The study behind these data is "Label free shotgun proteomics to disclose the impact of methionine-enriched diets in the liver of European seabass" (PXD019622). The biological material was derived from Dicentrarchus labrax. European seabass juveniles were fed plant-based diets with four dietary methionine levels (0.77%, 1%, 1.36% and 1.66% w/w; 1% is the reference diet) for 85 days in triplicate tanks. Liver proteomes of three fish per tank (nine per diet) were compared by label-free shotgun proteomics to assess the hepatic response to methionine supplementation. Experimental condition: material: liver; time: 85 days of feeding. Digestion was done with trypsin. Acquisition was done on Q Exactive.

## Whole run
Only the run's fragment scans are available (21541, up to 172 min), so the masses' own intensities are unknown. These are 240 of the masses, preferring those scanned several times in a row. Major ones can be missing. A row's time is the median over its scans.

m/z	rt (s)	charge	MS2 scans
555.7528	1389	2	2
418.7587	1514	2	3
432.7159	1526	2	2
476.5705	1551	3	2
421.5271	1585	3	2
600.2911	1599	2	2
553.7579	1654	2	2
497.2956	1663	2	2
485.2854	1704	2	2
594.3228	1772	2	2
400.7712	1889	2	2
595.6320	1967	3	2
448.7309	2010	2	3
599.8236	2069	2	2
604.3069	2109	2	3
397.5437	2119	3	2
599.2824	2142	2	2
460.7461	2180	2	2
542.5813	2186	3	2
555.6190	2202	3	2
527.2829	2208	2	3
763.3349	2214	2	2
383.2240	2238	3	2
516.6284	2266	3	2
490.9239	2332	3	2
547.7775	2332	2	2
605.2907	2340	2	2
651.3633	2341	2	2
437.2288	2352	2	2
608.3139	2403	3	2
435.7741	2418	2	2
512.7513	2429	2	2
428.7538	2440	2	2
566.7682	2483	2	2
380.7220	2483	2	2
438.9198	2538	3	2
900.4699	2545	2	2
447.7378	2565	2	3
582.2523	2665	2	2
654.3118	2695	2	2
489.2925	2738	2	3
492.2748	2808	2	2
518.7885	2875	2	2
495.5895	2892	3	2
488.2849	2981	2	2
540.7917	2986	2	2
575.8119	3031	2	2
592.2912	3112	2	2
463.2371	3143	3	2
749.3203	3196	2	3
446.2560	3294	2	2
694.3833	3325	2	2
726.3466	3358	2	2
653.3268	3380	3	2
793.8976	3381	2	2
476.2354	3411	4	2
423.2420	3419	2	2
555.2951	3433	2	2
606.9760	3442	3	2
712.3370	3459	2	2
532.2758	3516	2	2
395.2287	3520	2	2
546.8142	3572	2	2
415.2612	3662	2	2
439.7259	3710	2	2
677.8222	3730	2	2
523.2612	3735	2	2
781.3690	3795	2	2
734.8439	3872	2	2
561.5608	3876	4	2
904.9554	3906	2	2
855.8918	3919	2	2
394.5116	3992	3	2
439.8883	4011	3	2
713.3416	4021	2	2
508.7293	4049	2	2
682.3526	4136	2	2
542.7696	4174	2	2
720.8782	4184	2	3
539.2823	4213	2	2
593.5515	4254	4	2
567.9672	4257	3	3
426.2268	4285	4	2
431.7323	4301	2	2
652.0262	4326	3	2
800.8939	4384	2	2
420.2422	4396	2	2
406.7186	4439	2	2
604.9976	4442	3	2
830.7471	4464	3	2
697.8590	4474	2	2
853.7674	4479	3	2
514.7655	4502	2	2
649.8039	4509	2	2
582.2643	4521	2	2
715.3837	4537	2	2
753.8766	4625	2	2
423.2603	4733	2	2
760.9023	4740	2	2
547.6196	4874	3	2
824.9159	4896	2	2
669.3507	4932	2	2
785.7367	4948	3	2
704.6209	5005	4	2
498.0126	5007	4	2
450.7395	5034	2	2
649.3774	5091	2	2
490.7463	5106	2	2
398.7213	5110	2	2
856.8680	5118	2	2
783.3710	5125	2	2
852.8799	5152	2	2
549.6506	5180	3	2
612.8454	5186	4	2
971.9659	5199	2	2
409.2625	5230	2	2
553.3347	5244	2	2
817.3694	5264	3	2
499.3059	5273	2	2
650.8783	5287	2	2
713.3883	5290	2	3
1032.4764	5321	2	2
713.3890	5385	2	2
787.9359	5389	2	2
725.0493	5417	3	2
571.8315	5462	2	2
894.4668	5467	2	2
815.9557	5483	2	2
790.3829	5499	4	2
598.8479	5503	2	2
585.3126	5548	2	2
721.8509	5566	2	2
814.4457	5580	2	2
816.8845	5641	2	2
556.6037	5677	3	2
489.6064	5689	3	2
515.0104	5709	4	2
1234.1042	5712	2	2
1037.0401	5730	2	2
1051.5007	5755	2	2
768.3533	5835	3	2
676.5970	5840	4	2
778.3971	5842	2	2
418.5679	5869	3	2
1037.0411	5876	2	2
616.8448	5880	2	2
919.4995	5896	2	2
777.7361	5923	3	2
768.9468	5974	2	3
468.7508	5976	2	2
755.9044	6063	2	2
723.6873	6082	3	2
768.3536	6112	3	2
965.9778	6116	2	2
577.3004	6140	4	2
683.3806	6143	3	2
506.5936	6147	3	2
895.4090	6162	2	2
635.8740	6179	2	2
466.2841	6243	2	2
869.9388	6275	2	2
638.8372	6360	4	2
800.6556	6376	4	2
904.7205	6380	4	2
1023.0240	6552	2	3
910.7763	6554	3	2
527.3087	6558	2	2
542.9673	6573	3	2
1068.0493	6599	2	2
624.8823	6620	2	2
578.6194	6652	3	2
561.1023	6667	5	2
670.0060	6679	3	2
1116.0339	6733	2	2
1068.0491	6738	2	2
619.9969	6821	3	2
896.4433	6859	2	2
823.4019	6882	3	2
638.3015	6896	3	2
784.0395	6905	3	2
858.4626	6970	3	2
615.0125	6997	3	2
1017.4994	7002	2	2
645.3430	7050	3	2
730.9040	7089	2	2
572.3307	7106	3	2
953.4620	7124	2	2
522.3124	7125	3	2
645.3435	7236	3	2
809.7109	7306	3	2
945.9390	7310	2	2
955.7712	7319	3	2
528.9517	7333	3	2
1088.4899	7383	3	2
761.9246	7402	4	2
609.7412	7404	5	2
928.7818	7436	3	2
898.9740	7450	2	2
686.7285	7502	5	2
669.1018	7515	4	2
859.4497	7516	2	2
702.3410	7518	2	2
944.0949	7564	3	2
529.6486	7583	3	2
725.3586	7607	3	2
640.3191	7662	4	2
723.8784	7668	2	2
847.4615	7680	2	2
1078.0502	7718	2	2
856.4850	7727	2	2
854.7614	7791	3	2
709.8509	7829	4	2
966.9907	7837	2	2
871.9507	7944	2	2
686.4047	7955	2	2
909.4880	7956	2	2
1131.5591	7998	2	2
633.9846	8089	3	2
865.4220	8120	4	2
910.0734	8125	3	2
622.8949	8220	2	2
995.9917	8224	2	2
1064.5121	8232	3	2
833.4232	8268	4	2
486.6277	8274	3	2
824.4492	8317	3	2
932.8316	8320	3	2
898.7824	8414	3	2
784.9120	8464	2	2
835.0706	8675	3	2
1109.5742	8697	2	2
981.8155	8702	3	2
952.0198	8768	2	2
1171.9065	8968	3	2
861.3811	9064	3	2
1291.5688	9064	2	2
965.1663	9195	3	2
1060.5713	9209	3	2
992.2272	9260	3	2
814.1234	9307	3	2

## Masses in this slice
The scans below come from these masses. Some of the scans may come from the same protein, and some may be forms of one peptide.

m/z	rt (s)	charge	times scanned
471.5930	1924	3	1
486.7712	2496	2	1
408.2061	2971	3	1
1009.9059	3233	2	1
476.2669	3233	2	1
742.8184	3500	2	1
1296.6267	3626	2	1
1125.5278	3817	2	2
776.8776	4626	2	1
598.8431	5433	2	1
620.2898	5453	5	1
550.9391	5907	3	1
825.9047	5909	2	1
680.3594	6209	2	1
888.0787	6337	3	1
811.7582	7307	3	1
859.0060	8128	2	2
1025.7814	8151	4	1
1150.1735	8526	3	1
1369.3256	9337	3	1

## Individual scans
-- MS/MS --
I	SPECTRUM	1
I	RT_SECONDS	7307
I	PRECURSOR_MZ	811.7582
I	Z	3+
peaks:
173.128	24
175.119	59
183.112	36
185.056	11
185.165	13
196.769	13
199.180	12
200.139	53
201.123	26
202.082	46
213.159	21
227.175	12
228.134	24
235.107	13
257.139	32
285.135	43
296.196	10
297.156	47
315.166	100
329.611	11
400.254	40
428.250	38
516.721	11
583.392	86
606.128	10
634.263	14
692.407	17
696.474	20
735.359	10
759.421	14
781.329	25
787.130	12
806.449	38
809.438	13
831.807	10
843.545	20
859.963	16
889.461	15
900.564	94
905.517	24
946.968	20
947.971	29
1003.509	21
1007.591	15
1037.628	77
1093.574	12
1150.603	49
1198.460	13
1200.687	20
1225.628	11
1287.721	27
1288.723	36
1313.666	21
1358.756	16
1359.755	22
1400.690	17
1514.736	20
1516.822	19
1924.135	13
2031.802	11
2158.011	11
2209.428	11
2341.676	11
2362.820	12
Possible peptides:
#1 LSNIIDC(cam)TGTASYHGFLPVLVR, probability 99%
Source protein: E3 ubiquitin-protein ligase HUWE1 (huwe1, A0A8C4I1S7)
Ions assigned: 315.166 is b3 | 900.564 is y8 | 583.392 is y5 | 1037.628 is y9 | 175.119 is y1 | 200.139 is int. NI-CO | 297.156 is b3-H2O | 202.082 is int. SN | 400.254 is a4 | 428.250 is b4 | 1288.723 is y11 isotope | 183.112 is b2-H2O | 1287.721 is y11 | 201.123 is b2 | 228.134 is int. NI | 173.128 is a2 | 1359.755 is y12 isotope | 1003.509 is y18++ | 213.159 is int. VL | 1200.687 is y10 | 843.545 is y7 | 696.474 is y6 | 946.968 is y17++ | 1516.822 is y14 | 1358.756 is y12 | 889.461 is y16++ | 185.165 is int. VL-CO | 809.438 is y15++ | 199.180 is int. II-CO | 227.175 is int. II

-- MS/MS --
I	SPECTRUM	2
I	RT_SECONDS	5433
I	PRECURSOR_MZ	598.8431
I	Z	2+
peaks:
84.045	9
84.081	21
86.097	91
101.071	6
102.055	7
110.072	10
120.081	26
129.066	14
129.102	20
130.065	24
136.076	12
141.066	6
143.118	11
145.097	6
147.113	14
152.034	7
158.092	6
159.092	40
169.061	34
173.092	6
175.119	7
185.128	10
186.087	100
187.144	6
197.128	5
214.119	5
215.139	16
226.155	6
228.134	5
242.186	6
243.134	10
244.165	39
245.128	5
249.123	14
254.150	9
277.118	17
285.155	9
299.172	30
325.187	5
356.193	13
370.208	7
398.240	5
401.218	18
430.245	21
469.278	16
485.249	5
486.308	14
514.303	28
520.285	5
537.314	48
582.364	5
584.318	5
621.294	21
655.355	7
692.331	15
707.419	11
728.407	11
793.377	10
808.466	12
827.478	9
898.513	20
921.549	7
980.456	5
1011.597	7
Possible peptides:
#1 GQIAVNALWPK, probability 99%
Source protein: Hydroxysteroid dehydrogenase-like protein 2 (LOC127367653, A0A8P4KP60)
Ions assigned: 186.087 is b2 | 86.097 is Imm-L/I | 159.092 is Imm-W | 244.165 is y2 | 169.061 is b2-NH3 | 299.172 is b3 | 430.245 is y3 | 84.081 is Imm-K-NH3 | 898.513 is y8 | 129.102 is y1-H2O | 469.278 is b5 | 147.113 is y1 | 356.193 is y6-NH3++ | 728.407 is y6 | 185.128 is int. IA | 285.155 is int. AVN | 827.478 is y7 | 84.045 is Imm-Q-NH3 | 1011.597 is y9 | 370.208 is b4 | 101.071 is Imm-Q | 226.155 is y2-H2O | 158.092 is a2 | 485.249 is int. NALW | 398.240 is int. IAVN | 214.119 is int. VN

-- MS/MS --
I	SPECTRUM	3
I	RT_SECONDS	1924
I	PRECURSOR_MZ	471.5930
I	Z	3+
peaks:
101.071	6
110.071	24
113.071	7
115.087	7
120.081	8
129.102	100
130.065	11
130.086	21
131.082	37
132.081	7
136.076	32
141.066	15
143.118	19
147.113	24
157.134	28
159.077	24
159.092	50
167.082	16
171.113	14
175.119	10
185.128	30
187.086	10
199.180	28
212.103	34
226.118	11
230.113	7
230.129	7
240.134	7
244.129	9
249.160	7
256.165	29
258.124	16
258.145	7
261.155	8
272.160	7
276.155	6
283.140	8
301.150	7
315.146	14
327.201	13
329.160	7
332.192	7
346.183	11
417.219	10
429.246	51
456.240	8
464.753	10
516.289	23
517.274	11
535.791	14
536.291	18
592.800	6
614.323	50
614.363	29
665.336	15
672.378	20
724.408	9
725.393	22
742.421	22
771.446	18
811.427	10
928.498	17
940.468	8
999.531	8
Possible peptides:
#1 ASALAAWQGKPANK, probability 99%
Source protein: Fructose-bisphosphate aldolase (aldob, A0A8C4EGH7)
Ions assigned: 129.102 is y1-H2O | 429.246 is y4 | 159.092 is Imm-W | 131.082 is y2++ | 212.103 is b3-H2O | 256.165 is int. ALA | 614.363 is y6 | 159.077 is b2 | 147.113 is y1 | 742.421 is y7 | 725.393 is y7-NH3 | 130.086 is y1-NH3 | 536.291 is y10++ isotope | 928.498 is y8 | 141.066 is b2-H2O | 535.791 is y10++ | 327.201 is int. ALAA | 464.753 is y8++ | 244.129 is y2-NH3 | 261.155 is y2 | 283.140 is int. PAN | 999.531 is y9 | 456.240 is y8-NH3++ | 329.160 is int. AAW | 230.113 is b3 | 332.192 is y3 | 272.160 is int. SAL | 101.071 is Imm-Q

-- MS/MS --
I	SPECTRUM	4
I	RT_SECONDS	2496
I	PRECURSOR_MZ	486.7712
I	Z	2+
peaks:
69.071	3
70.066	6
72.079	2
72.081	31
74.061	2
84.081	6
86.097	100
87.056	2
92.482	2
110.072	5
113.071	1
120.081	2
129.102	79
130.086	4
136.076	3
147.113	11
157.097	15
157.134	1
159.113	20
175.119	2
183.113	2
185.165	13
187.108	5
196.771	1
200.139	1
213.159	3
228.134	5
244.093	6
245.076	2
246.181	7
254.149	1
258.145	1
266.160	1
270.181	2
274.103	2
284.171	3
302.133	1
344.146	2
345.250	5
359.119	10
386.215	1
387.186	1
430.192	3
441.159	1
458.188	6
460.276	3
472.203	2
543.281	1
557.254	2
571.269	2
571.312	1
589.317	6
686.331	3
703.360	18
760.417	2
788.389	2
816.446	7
Possible peptides:
#1 GVINEDVVK, probability 99%
Source protein: Hydroxysteroid dehydrogenase-like protein 2 (LOC127367653, A0A8P4KP60)
Ions assigned: 86.097 is Imm-L/I | 129.102 is a2 | 72.081 is Imm-V | 703.360 is y6 | 157.097 is b2 | 185.165 is int. VI-CO | 147.113 is y1 | 359.119 is int. NED | 816.446 is y7 | 246.181 is y2 | 589.317 is y5 | 458.188 is int. NEDV | 244.093 is int. NE | 84.081 is Imm-K-NH3 | 345.250 is y3 | 228.134 is int. IN | 130.086 is y1-NH3 | 213.159 is int. VI | 460.276 is y4 | 686.331 is y6-NH3 | 472.203 is int. INED | 87.056 is Imm-N | 344.146 is int. EDV | 245.076 is int. ED | 270.181 is b3 | 200.139 is int. IN-CO | 571.312 is y5-H2O

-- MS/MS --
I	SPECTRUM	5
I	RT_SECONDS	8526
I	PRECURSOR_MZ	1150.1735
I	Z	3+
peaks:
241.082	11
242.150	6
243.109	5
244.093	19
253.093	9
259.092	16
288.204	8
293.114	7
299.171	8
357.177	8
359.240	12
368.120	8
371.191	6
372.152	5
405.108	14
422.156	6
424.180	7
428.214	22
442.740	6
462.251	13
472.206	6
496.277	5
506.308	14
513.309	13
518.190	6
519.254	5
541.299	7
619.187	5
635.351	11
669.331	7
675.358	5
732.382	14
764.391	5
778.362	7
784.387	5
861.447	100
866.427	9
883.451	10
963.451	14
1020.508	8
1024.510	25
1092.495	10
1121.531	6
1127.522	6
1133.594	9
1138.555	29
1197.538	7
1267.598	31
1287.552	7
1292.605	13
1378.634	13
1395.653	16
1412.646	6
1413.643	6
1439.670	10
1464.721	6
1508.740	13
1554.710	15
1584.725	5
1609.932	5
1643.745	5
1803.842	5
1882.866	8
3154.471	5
Possible peptides:
#1 ALNEIDAGVC(cam)EDMTYEEIQENYPEEFALR, probability 99%
Source protein: 6-phosphofructo-2-kinase domain-containing protein (LOC127377953, A0A8P4FVF3)
Ions assigned: 861.447 is y7 | 1267.598 is y10 | 1138.555 is y9 | 1024.510 is y8 | 428.214 is b4 | 244.093 is int. NE | 1395.653 is y11 | 259.092 is int. EE | 506.308 is y4 | 405.108 is int. C(cam)ED | 1378.634 is y11-NH3 | 1508.740 is y12 | 359.240 is y3 | 635.351 is y5 | 241.082 is int. EE-H2O | 883.451 is b9 | 866.427 is b9-NH3 | 357.177 is int. LNE | 299.171 is b3 | 288.204 is y2 | 541.299 is b5 | 1287.552 is b12 | 293.114 is int. YE | 1121.531 is y9-NH3 | 422.156 is int. YEE | 371.191 is int. EIQ | 242.150 is int. IQ | 472.206 is int. NEID | 784.387 is b8 | 764.391 is y6 | 372.152 is int. QEN

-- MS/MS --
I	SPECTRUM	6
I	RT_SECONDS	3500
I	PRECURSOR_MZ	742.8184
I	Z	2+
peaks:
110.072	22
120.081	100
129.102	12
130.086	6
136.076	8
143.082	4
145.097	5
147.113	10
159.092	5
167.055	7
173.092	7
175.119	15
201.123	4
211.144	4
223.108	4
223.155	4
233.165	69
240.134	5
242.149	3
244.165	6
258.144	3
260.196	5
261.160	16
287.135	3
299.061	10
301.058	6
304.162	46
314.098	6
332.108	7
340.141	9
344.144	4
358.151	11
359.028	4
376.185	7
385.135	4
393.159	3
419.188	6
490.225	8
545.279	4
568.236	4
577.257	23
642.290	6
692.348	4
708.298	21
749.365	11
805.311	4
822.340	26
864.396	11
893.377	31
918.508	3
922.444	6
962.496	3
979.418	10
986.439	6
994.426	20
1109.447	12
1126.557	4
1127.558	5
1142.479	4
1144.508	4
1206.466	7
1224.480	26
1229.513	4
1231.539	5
Possible peptides:
#1 FLDDTANMSADER, probability 99%
Source protein: Ubiquitin carboxyl-terminal hydrolase (A0A8P4KJI1)
Ions assigned: 120.081 is Imm-F | 233.165 is a2 | 304.162 is y2 | 893.377 is y8 | 822.340 is y7 | 1224.480 is y11 | 577.257 is y5 | 708.298 is y6 | 994.426 is y9 | 261.160 is b2 | 175.119 is y1 | 1109.447 is y10 | 490.225 is y4 | 332.108 is int. DDT | 376.185 is b3 | 1206.466 is y11-H2O | 173.092 is int. TA | 314.098 is int. DDT-H2O | 419.188 is y3 | 145.097 is int. TA-CO | 344.144 is int. LDD | 805.311 is y7-NH3 | 287.135 is y2-NH3

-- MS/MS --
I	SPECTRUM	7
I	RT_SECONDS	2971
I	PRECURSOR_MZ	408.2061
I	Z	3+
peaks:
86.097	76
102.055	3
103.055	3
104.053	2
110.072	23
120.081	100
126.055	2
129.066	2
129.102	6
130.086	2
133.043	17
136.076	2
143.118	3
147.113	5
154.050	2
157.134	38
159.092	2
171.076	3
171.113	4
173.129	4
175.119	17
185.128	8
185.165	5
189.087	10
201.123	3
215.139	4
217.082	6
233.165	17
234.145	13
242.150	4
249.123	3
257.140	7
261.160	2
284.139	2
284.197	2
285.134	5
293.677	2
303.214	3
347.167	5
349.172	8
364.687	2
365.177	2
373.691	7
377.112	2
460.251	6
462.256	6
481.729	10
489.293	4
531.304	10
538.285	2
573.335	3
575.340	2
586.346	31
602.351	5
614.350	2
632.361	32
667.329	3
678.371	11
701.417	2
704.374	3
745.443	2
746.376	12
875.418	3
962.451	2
Possible peptides:
#1 FLSEC(cam)PWKR, probability 99%
Source protein: Pyruvate carboxylase (LOC127379184, A0A8C4HME9)
Ions assigned: 120.081 is Imm-F | 86.097 is Imm-L/I | 586.346 is y4 | 233.165 is a2 | 133.043 is Imm-C(cam) | 175.119 is y1 | 746.376 is y5 | 189.087 is int. SE-CO | 481.729 is y7++ | 373.691 is y5++ | 217.082 is int. SE | 489.293 is y3 | 173.129 is int. LS-CO | 102.055 is Imm-E | 201.123 is int. LS | 303.214 is y2 | 875.418 is y6 | 293.677 is y4++ | 962.451 is y7 | 365.177 is y5-NH3++ | 261.160 is b2 | 284.139 is int. PW | 377.112 is int. SEC(cam) | 159.092 is Imm-W
Likely co-fragmented peptide: ALGLIDSK (2+), giving 147.113 is y1 | 185.128 is b2 | 234.145 is y2 | 242.150 is b3 | 349.172 is y3 | 462.256 is y4 | 575.340 is y5 | 632.361 is y6 | 745.443 is y7

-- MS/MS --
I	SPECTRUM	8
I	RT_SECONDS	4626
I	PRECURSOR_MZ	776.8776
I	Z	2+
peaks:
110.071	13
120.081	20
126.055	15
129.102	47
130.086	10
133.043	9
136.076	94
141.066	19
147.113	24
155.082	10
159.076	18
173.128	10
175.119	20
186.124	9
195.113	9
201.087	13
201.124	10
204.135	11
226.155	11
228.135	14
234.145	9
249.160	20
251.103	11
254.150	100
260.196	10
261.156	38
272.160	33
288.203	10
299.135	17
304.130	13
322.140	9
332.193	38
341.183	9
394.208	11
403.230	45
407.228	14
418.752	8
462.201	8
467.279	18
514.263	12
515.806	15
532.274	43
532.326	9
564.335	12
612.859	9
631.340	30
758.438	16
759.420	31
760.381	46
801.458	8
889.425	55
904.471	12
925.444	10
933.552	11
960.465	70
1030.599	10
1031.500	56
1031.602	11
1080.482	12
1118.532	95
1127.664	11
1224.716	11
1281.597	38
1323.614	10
Possible peptides:
#1 GTIYSAAEEVEAAGGK, probability 99%
Source protein: Hydroxysteroid dehydrogenase-like protein 2 (LOC127367653, A0A8P4KP60)
Ions assigned: 254.150 is b3-H2O | 1118.532 is y12 | 136.076 is Imm-Y | 960.465 is y10 | 1031.500 is y11 | 889.425 is y9 | 129.102 is y1-H2O | 760.381 is y8 | 403.230 is y5 | 532.274 is y6 | 1281.597 is y13 | 332.193 is y4 | 261.156 is y3 | 272.160 is b3 | 631.340 is y7 | 147.113 is y1 | 141.066 is b2-H2O | 159.076 is b2 | 201.087 is int. AE | 304.130 is int. YSA-H2O | 514.263 is y6-H2O | 204.135 is y2 | 251.103 is int. YS | 130.086 is y1-NH3 | 322.140 is int. YSA | 186.124 is y2-H2O

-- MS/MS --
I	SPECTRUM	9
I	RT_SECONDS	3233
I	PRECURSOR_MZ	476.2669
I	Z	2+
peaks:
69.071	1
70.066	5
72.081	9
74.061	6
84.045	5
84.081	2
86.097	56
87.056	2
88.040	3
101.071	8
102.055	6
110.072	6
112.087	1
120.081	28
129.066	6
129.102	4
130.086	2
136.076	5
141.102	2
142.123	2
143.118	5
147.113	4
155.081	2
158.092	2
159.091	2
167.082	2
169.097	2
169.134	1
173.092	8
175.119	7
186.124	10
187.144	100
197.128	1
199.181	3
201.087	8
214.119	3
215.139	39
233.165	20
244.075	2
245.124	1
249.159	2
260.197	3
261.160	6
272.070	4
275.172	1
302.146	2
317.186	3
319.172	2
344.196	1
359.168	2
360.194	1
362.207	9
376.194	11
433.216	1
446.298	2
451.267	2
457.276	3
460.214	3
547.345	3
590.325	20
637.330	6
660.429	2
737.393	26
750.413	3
Possible peptides:
#1 TLFITGGSR, probability 99%
Source protein: Hydroxysteroid dehydrogenase-like protein 2 (LOC127367653, A0A8P4KP60)
Ions assigned: 187.144 is a2 | 86.097 is Imm-L/I | 215.139 is b2 | 120.081 is Imm-F | 737.393 is y7 | 233.165 is int. LF-CO | 590.325 is y6 | 376.194 is y4 | 362.207 is b3 | 175.119 is y1 | 261.160 is int. LF | 74.061 is a1 | 457.276 is b4-H2O | 460.214 is y5-NH3 | 158.092 is y1-NH3 | 359.168 is y4-NH3 | 302.146 is y3-NH3 | 319.172 is y3 | 197.128 is b2-H2O | 112.087 is Imm-R-NH3 | 344.196 is b3-H2O | 360.194 is y7-H2O++ | 245.124 is y2-NH3

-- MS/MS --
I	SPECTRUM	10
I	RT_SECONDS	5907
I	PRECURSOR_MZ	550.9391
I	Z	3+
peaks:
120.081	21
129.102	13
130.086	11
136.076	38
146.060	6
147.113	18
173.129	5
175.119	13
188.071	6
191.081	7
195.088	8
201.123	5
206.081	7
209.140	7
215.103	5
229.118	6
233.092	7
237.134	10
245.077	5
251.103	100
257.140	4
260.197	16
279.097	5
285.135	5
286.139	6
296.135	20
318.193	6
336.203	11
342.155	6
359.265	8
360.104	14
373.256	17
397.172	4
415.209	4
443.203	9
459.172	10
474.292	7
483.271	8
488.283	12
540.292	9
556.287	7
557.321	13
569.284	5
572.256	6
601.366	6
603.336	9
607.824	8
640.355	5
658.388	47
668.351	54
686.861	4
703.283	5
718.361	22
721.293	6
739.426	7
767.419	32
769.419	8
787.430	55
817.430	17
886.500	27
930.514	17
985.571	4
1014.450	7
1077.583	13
Possible peptides:
#1 DYTGHFLVDEDVLK, probability 99%
Source protein: Hydroxysteroid dehydrogenase-like protein 2 (LOC127367653, A0A8P4KP60)
Ions assigned: 251.103 is a2 | 136.076 is Imm-Y | 718.361 is y6 | 120.081 is Imm-F | 296.135 is int. TGH | 147.113 is y1 | 930.514 is y8 | 817.430 is y7 | 260.197 is y2 | 360.104 is int. DED | 129.102 is y1-H2O | 1077.583 is y9 | 130.086 is y1-NH3 | 459.172 is int. VDED | 603.336 is y5 | 443.203 is int. TGHF | 607.824 is y10++ | 359.265 is y3 | 474.292 is y4 | 342.155 is int. GHF | 721.293 is b6 | 703.283 is b6-H2O | 279.097 is b2 | 686.861 is y12++

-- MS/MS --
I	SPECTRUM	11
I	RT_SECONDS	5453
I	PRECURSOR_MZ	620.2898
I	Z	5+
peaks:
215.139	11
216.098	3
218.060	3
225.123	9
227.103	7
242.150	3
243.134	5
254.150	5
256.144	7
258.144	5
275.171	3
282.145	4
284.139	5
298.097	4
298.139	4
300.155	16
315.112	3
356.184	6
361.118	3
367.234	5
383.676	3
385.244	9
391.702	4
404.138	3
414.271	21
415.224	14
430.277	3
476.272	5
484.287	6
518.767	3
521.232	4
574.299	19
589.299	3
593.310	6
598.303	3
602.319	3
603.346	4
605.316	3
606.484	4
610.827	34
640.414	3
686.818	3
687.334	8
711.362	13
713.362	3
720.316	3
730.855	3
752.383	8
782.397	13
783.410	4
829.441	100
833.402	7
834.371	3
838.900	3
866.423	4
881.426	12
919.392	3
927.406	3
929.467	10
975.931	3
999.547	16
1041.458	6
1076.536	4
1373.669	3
Possible peptides:
#1 APWGC(cam)VGHGSLYHSQSPEAFFAHC(cam)PGIK, probability 90%
Source protein: 2-oxoisovalerate dehydrogenase subunit beta, mitochondrial (bckdhb, A0A8C4E114)
Ions assigned: 414.271 is y4 | 574.299 is y5 | 711.362 is y6 | 782.397 is y7 | 929.467 is y8 | 687.334 is y12++ | 356.184 is y6++ | 258.144 is int. GSL | 1076.536 is y9 | 298.139 is int. PEA | 391.702 is y7++ | 730.855 is y13++ | 1373.669 is y12 | 975.931 is b18++ | 404.138 is int. WGC(cam) | 315.112 is int. C(cam)PG

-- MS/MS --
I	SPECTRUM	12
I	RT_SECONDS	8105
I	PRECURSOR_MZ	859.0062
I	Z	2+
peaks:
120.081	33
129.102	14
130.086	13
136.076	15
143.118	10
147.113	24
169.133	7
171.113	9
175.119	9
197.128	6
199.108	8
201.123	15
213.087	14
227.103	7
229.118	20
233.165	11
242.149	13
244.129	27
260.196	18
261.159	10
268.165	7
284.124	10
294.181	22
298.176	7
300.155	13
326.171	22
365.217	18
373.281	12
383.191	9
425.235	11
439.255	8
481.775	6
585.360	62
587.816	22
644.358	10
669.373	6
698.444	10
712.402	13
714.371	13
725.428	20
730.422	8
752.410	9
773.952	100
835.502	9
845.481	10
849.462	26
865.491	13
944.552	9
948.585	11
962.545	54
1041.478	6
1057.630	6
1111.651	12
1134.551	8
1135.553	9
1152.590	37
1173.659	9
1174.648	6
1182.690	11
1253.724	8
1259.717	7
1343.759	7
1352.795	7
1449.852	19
Possible peptides:
#1 GLPPVAAYLHIPDIIK, probability 99%
Source protein: Pyruvate carboxylase (LOC127379184, A0A8C4HME9)
Ions assigned: 773.952 is y14++ | 585.360 is y5 | 147.113 is y1 | 294.181 is int. PPV | 326.171 is int. IPD | 725.428 is y13++ | 1449.852 is y13 | 365.217 is b4 | 260.196 is y2 | 136.076 is Imm-Y | 129.102 is y1-H2O | 130.086 is y1-NH3 | 242.149 is int. VAA | 373.281 is y3 | 1111.651 is y9 | 1182.690 is y10 | 948.585 is y8 | 698.444 is y6 | 143.118 is a2 | 171.113 is b2 | 835.502 is y7 | 1253.724 is y11 | 439.255 is int. IPDI | 268.165 is b3 | 1352.795 is y12

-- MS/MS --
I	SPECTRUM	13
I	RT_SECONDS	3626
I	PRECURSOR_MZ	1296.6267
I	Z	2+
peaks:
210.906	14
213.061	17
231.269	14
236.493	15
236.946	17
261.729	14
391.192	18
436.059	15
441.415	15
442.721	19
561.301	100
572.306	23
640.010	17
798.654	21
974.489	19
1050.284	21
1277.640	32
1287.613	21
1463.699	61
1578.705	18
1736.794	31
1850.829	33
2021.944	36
Possible peptides:
#1 VDKGTAGLNGTDGETTTQGLDGLSER, probability 90%
Source protein: Fructose-bisphosphate aldolase (aldob, A0A8C4EGH7)
Ions assigned: 561.301 is y5 | 1463.699 is y14 | 1850.829 is y18 | 1277.640 is y12 | 1736.794 is y17 | 572.306 is b6 | 1287.613 is prec-H2O++ | 974.489 is y9 | 1578.705 is y15 | 391.192 is y3

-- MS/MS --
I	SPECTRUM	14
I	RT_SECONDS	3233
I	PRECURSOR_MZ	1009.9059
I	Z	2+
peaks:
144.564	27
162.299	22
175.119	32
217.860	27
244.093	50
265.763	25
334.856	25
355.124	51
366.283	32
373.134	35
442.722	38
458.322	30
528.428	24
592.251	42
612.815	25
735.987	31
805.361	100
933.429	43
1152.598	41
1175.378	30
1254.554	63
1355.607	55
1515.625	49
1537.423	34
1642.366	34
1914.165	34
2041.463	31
Possible peptides:
#1 ENEMC(cam)TSSFQGGVGAC(cam)ER, probability 99%
Source protein: Macrophage stimulating 1 (mst1, A0A8P4K5J9)
Ions assigned: 805.361 is y8 | 1254.554 is y12 | 1355.607 is y13 | 355.124 is b3-H2O | 244.093 is b2 | 1515.625 is y14 | 933.429 is y9 | 592.251 is y5 | 373.134 is b3 | 175.119 is y1

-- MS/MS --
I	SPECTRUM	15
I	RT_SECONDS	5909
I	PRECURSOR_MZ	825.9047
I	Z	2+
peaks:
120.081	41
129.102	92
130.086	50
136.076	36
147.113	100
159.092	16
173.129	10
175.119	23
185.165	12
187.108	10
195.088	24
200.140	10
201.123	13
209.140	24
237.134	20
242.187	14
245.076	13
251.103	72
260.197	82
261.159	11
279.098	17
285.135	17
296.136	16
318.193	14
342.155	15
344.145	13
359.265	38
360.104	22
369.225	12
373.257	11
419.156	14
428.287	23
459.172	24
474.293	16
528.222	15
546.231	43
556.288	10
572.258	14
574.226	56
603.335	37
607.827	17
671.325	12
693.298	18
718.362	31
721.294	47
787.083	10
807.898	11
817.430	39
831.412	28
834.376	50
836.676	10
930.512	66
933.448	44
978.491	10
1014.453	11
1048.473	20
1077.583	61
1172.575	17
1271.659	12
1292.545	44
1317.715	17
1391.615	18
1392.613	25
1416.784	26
The same neutral mass as scan 10, in a different charge state and at about the same time. Shared peaks include scan 10's y3, y4, y5, y6, y7, y8, y9 and y10++.
Possible peptides:
#1 DYTGHFLVDEDVLK, probability 99%
Source protein: Hydroxysteroid dehydrogenase-like protein 2 (LOC127367653, A0A8P4KP60)
Ions assigned: 147.113 is y1 | 129.102 is y1-H2O | 260.197 is y2 | 251.103 is a2 | 930.512 is y8 | 1077.583 is y9 | 574.226 is b5 | 834.376 is b7 | 130.086 is y1-NH3 | 721.294 is b6 | 1292.545 is b11 | 933.448 is b8 | 546.231 is a5 | 120.081 is Imm-F | 817.430 is y7 | 359.265 is y3 | 603.335 is y5 | 136.076 is Imm-Y | 718.362 is y6 | 1392.613 is b12 isotope | 195.088 is int. GH | 459.172 is int. VDED | 360.104 is int. DED | 1048.473 is b9 | 1391.615 is b12 | 693.298 is a6 | 285.135 is int. HF | 607.827 is y10++ | 279.098 is b2 | 474.293 is y4 | 296.136 is int. TGH | 342.155 is int. GHF | 419.156 is b4-H2O | 242.187 is y2-H2O | 245.076 is int. DE | 344.145 is int. VDE | 1271.659 is y11 | 261.159 is int. FL

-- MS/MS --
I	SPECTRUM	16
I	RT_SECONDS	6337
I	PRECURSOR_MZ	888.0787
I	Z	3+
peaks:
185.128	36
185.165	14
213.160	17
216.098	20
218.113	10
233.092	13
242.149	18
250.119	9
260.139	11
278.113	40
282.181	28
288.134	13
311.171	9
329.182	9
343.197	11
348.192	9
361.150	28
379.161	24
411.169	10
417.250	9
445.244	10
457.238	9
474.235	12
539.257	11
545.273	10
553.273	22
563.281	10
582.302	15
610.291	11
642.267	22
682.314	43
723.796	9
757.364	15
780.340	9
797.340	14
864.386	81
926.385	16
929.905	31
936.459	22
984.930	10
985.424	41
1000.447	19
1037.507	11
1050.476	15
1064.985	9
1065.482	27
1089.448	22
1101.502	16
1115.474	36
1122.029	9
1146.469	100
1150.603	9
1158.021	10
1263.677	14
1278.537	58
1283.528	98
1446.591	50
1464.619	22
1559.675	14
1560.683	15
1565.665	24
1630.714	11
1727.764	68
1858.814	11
Possible peptides:
#1 ALYNTLQMPALYHGYEDESYQR, probability 99%
Source protein: Farnesyl pyrophosphate synthase (fdps, A0A8C4EZ64)
Ions assigned: 1146.469 is y9 | 1283.528 is y10 | 864.386 is y14++ | 1727.764 is y14 | 1446.591 is y11 | 682.314 is y5 | 985.424 is y16-NH3++ | 278.113 is int. YN | 185.128 is b2 | 929.905 is y15++ | 282.181 is int. PAL | 361.150 is int. YNT-H2O | 379.161 is int. YNT | 553.273 is y4 | 1089.448 is y8 | 642.267 is y10++ | 216.098 is int. NT | 242.149 is int. LQ | 926.385 is y7 | 582.302 is int. PALYH | 1050.476 is y17++ | 1560.683 is y12 isotope | 797.340 is y6 | 1559.675 is y12 | 474.235 is int. TLQM | 1858.814 is y15 | 343.197 is int. TLQ | 1630.714 is y13 | 563.281 is b5 | 545.273 is b5-H2O | 445.244 is int. PALY | 984.930 is y16-H2O++ | 1158.021 is y19++ | 348.192 is b3 | 780.340 is y12++ | 311.171 is int. NTL-H2O | 723.796 is y11++ | 457.238 is int. NTLQ | 329.182 is int. NTL | 250.119 is int. YN-CO

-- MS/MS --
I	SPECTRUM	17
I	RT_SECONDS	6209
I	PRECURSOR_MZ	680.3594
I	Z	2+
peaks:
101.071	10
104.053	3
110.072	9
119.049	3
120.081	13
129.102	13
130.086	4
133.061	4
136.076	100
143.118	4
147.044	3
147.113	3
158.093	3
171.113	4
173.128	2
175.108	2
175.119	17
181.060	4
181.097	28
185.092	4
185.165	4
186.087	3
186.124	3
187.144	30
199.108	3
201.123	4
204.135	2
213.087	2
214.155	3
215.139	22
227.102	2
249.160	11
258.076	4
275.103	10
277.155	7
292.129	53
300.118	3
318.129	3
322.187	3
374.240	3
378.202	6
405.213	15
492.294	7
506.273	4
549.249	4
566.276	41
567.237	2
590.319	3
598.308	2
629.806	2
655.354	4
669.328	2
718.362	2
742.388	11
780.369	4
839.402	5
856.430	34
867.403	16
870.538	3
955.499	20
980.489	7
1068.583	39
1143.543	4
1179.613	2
Possible peptides:
#1 YQLVNSYGLFR, probability 99%
Source protein: Lipase maturation factor (lmf2a, A0A8C4IKK0)
Ions assigned: 136.076 is Imm-Y | 292.129 is b2 | 1068.583 is y9 | 856.430 is y7 | 955.499 is y8 | 175.119 is y1 | 405.213 is b3 | 120.081 is Imm-F | 742.388 is y6 | 101.071 is Imm-Q | 275.103 is b2-NH3 | 492.294 is y4 | 839.402 is y7-NH3 | 143.118 is int. GL-CO | 655.354 is y5 | 171.113 is int. GL | 158.093 is y1-NH3 | 322.187 is y2 | 1179.613 is y10-NH3

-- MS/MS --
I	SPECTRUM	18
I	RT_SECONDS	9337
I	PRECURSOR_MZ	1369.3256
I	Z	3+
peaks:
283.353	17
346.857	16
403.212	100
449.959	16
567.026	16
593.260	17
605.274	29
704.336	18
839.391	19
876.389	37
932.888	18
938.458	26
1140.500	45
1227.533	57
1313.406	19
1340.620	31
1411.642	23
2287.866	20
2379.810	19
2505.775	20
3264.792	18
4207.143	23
Possible peptides:
#1 VFDSLNYVPNM(ox)LLGMEAAGAAGGVVEAAISYTGDVSDPMR with an M+2 precursor, probability 50%
#2 VFDSLNYVPNMLLGM(ox)EAAGAAGGVVEAAISYTGDVSDPMR with an M+2 precursor, probability 40%
Positional isomers that this scan does not fully resolve.
Source protein: Pyruvate carboxylase (LOC127379184, A0A8C4HME9)
Ions assigned, assuming the first: 403.212 is y3 | 1227.533 is y11 | 1140.500 is y10 | 876.389 is y8 | 1340.620 is y12 | 605.274 is y5 | 938.458 is b8 | 1411.642 is y13 | 839.391 is b7 | 704.336 is y6

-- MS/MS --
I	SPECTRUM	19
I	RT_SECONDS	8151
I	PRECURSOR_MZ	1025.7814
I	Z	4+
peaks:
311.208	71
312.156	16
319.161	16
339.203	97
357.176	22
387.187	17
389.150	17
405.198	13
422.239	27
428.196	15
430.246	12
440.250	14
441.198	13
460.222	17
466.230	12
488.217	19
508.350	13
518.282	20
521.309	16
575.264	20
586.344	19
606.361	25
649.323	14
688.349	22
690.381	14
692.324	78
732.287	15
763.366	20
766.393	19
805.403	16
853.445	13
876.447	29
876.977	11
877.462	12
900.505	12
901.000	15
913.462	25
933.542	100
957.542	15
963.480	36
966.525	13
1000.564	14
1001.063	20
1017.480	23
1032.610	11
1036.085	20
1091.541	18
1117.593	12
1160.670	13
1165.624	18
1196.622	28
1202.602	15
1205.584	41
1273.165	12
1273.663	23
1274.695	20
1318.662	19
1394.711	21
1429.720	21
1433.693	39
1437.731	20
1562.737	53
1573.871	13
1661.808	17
Possible peptides:
#1 TVPAAVPGIC(cam)FLSGGQSEEEASLNLNAINQVPLHRPWK, probability 90%
Source protein: Fructose-bisphosphate aldolase (aldob, A0A8C4EGH7)
Ions assigned: 933.542 is y7 | 339.203 is int. VPAA | 422.239 is b5-H2O | 1273.663 is y22++ isotope | 688.349 is int. PGIC(cam)FL | 1036.085 is y18++ | 1437.731 is y26++ | 1001.063 is y17++ isotope | 575.264 is int. PGIC(cam)F | 1318.662 is b37+++ | 586.344 is y4 | 521.309 is b6-H2O | 428.196 is int. PGIC(cam) | 901.000 is y15++ isotope | 1000.564 is y17++ | 440.250 is b5 | 1160.670 is y9 | 430.246 is y3 | 1273.165 is y22++ | 900.505 is y15++ | 1032.610 is y8

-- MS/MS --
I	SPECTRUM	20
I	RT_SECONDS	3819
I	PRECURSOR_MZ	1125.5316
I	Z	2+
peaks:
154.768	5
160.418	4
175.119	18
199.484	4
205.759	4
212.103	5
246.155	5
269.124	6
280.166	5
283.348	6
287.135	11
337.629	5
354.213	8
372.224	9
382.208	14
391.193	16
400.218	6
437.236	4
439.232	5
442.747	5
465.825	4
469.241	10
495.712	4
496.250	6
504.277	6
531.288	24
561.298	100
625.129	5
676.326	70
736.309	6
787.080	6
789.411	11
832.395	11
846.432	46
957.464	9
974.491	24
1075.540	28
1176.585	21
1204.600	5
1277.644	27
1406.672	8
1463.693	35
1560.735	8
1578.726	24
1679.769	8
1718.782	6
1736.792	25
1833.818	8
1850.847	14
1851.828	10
Against scan 13, the neutral mass is about 342.19 Da lighter. Recurring here: scan 13's y3, y5, y9, y12, y14, y15, y17 and y18.
Possible peptides:
#1 GTAGLNGTDGETTTQGLDGLSER, probability 99%
Source protein: Fructose-bisphosphate aldolase (aldob, A0A8C4EGH7)
Ions assigned: 561.298 is y5 | 676.326 is y6 | 846.432 is y8 | 1463.693 is y14 | 1075.540 is y10 | 1277.644 is y12 | 1736.792 is y17 | 974.491 is y9 | 1578.726 is y15 | 1176.585 is y11 | 175.119 is y1 | 391.193 is y3 | 1850.847 is y18 | 382.208 is b5-H2O | 789.411 is y7 | 287.135 is b4 | 372.224 is a5 | 957.464 is y9-NH3 | 1406.672 is y13 | 1679.769 is y16 | 1833.818 is y18-NH3 | 496.250 is b6-H2O | 1718.782 is y17-H2O | 504.277 is y4 | 400.218 is b5 | 269.124 is b4-H2O | 212.103 is b3-H2O

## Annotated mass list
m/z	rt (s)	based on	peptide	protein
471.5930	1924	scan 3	ASALAAWQGKPANK	aldob
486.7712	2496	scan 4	GVINEDVVK	Hydroxysteroid dehydrogenase-like protein 2 (A0A8P4KP60)
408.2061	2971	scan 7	FLSEC(cam)PWKR	Pyruvate carboxylase (A0A8C4HME9)
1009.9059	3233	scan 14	ENEMC(cam)TSSFQGGVGAC(cam)ER	mst1
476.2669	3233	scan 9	TLFITGGSR	Hydroxysteroid dehydrogenase-like protein 2 (A0A8P4KP60)
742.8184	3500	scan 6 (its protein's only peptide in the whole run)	FLDDTANMSADER	Ubiquitin carboxyl-terminal hydrolase (A0A8P4KJI1) (rests on one peptide)
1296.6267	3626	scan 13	VDKGTAGLNGTDGETTTQGLDGLSER	aldob
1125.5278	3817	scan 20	GTAGLNGTDGETTTQGLDGLSER	aldob
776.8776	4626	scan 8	GTIYSAAEEVEAAGGK	Hydroxysteroid dehydrogenase-like protein 2 (A0A8P4KP60)
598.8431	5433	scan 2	GQIAVNALWPK	Hydroxysteroid dehydrogenase-like protein 2 (A0A8P4KP60)
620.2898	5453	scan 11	APWGC(cam)VGHGSLYHSQSPEAFFAHC(cam)PGIK	bckdhb
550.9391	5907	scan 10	DYTGHFLVDEDVLK	Hydroxysteroid dehydrogenase-like protein 2 (A0A8P4KP60)
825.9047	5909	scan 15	DYTGHFLVDEDVLK	Hydroxysteroid dehydrogenase-like protein 2 (A0A8P4KP60)
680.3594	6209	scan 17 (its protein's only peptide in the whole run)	YQLVNSYGLFR	lmf2a (rests on one peptide)
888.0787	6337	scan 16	ALYNTLQMPALYHGYEDESYQR	fdps
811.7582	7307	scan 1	LSNIIDC(cam)TGTASYHGFLPVLVR	huwe1
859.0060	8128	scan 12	GLPPVAAYLHIPDIIK	Pyruvate carboxylase (A0A8C4HME9)
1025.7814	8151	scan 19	TVPAAVPGIC(cam)FLSGGQSEEEASLNLNAINQVPLHRPWK	aldob
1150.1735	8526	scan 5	ALNEIDAGVC(cam)EDMTYEEIQENYPEEFALR	6-phosphofructo-2-kinase domain-containing protein (A0A8P4FVF3)
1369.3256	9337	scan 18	VFDSLNYVPNM(ox)LLGMEAAGAAGGVVEAAISYTGDVSDPMR with an M+2 precursor (site uncertain)	Pyruvate carboxylase (A0A8C4HME9)

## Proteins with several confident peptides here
- Scans 2, 4, 8, 9, 10 and 15: 5 peptides of Hydroxysteroid dehydrogenase-like protein 2 (LOC127367653, A0A8P4KP60). These scans cover residues 15-23, 55-70, 191-201, 240-253 and 316-324 of its 415 residues.
- Scans 3, 13, 19 and 20: 4 peptides of Fructose-bisphosphate aldolase (aldob, A0A8C4EGH7). These scans cover residues 157-182, 308-345 and 356-369 of its 412 residues.
- Scans 7, 12 and 18: 3 peptides of Pyruvate carboxylase (LOC127379184, A0A8C4HME9). These scans cover residues 107-122, 636-644 and 694-733 of its 1197 residues.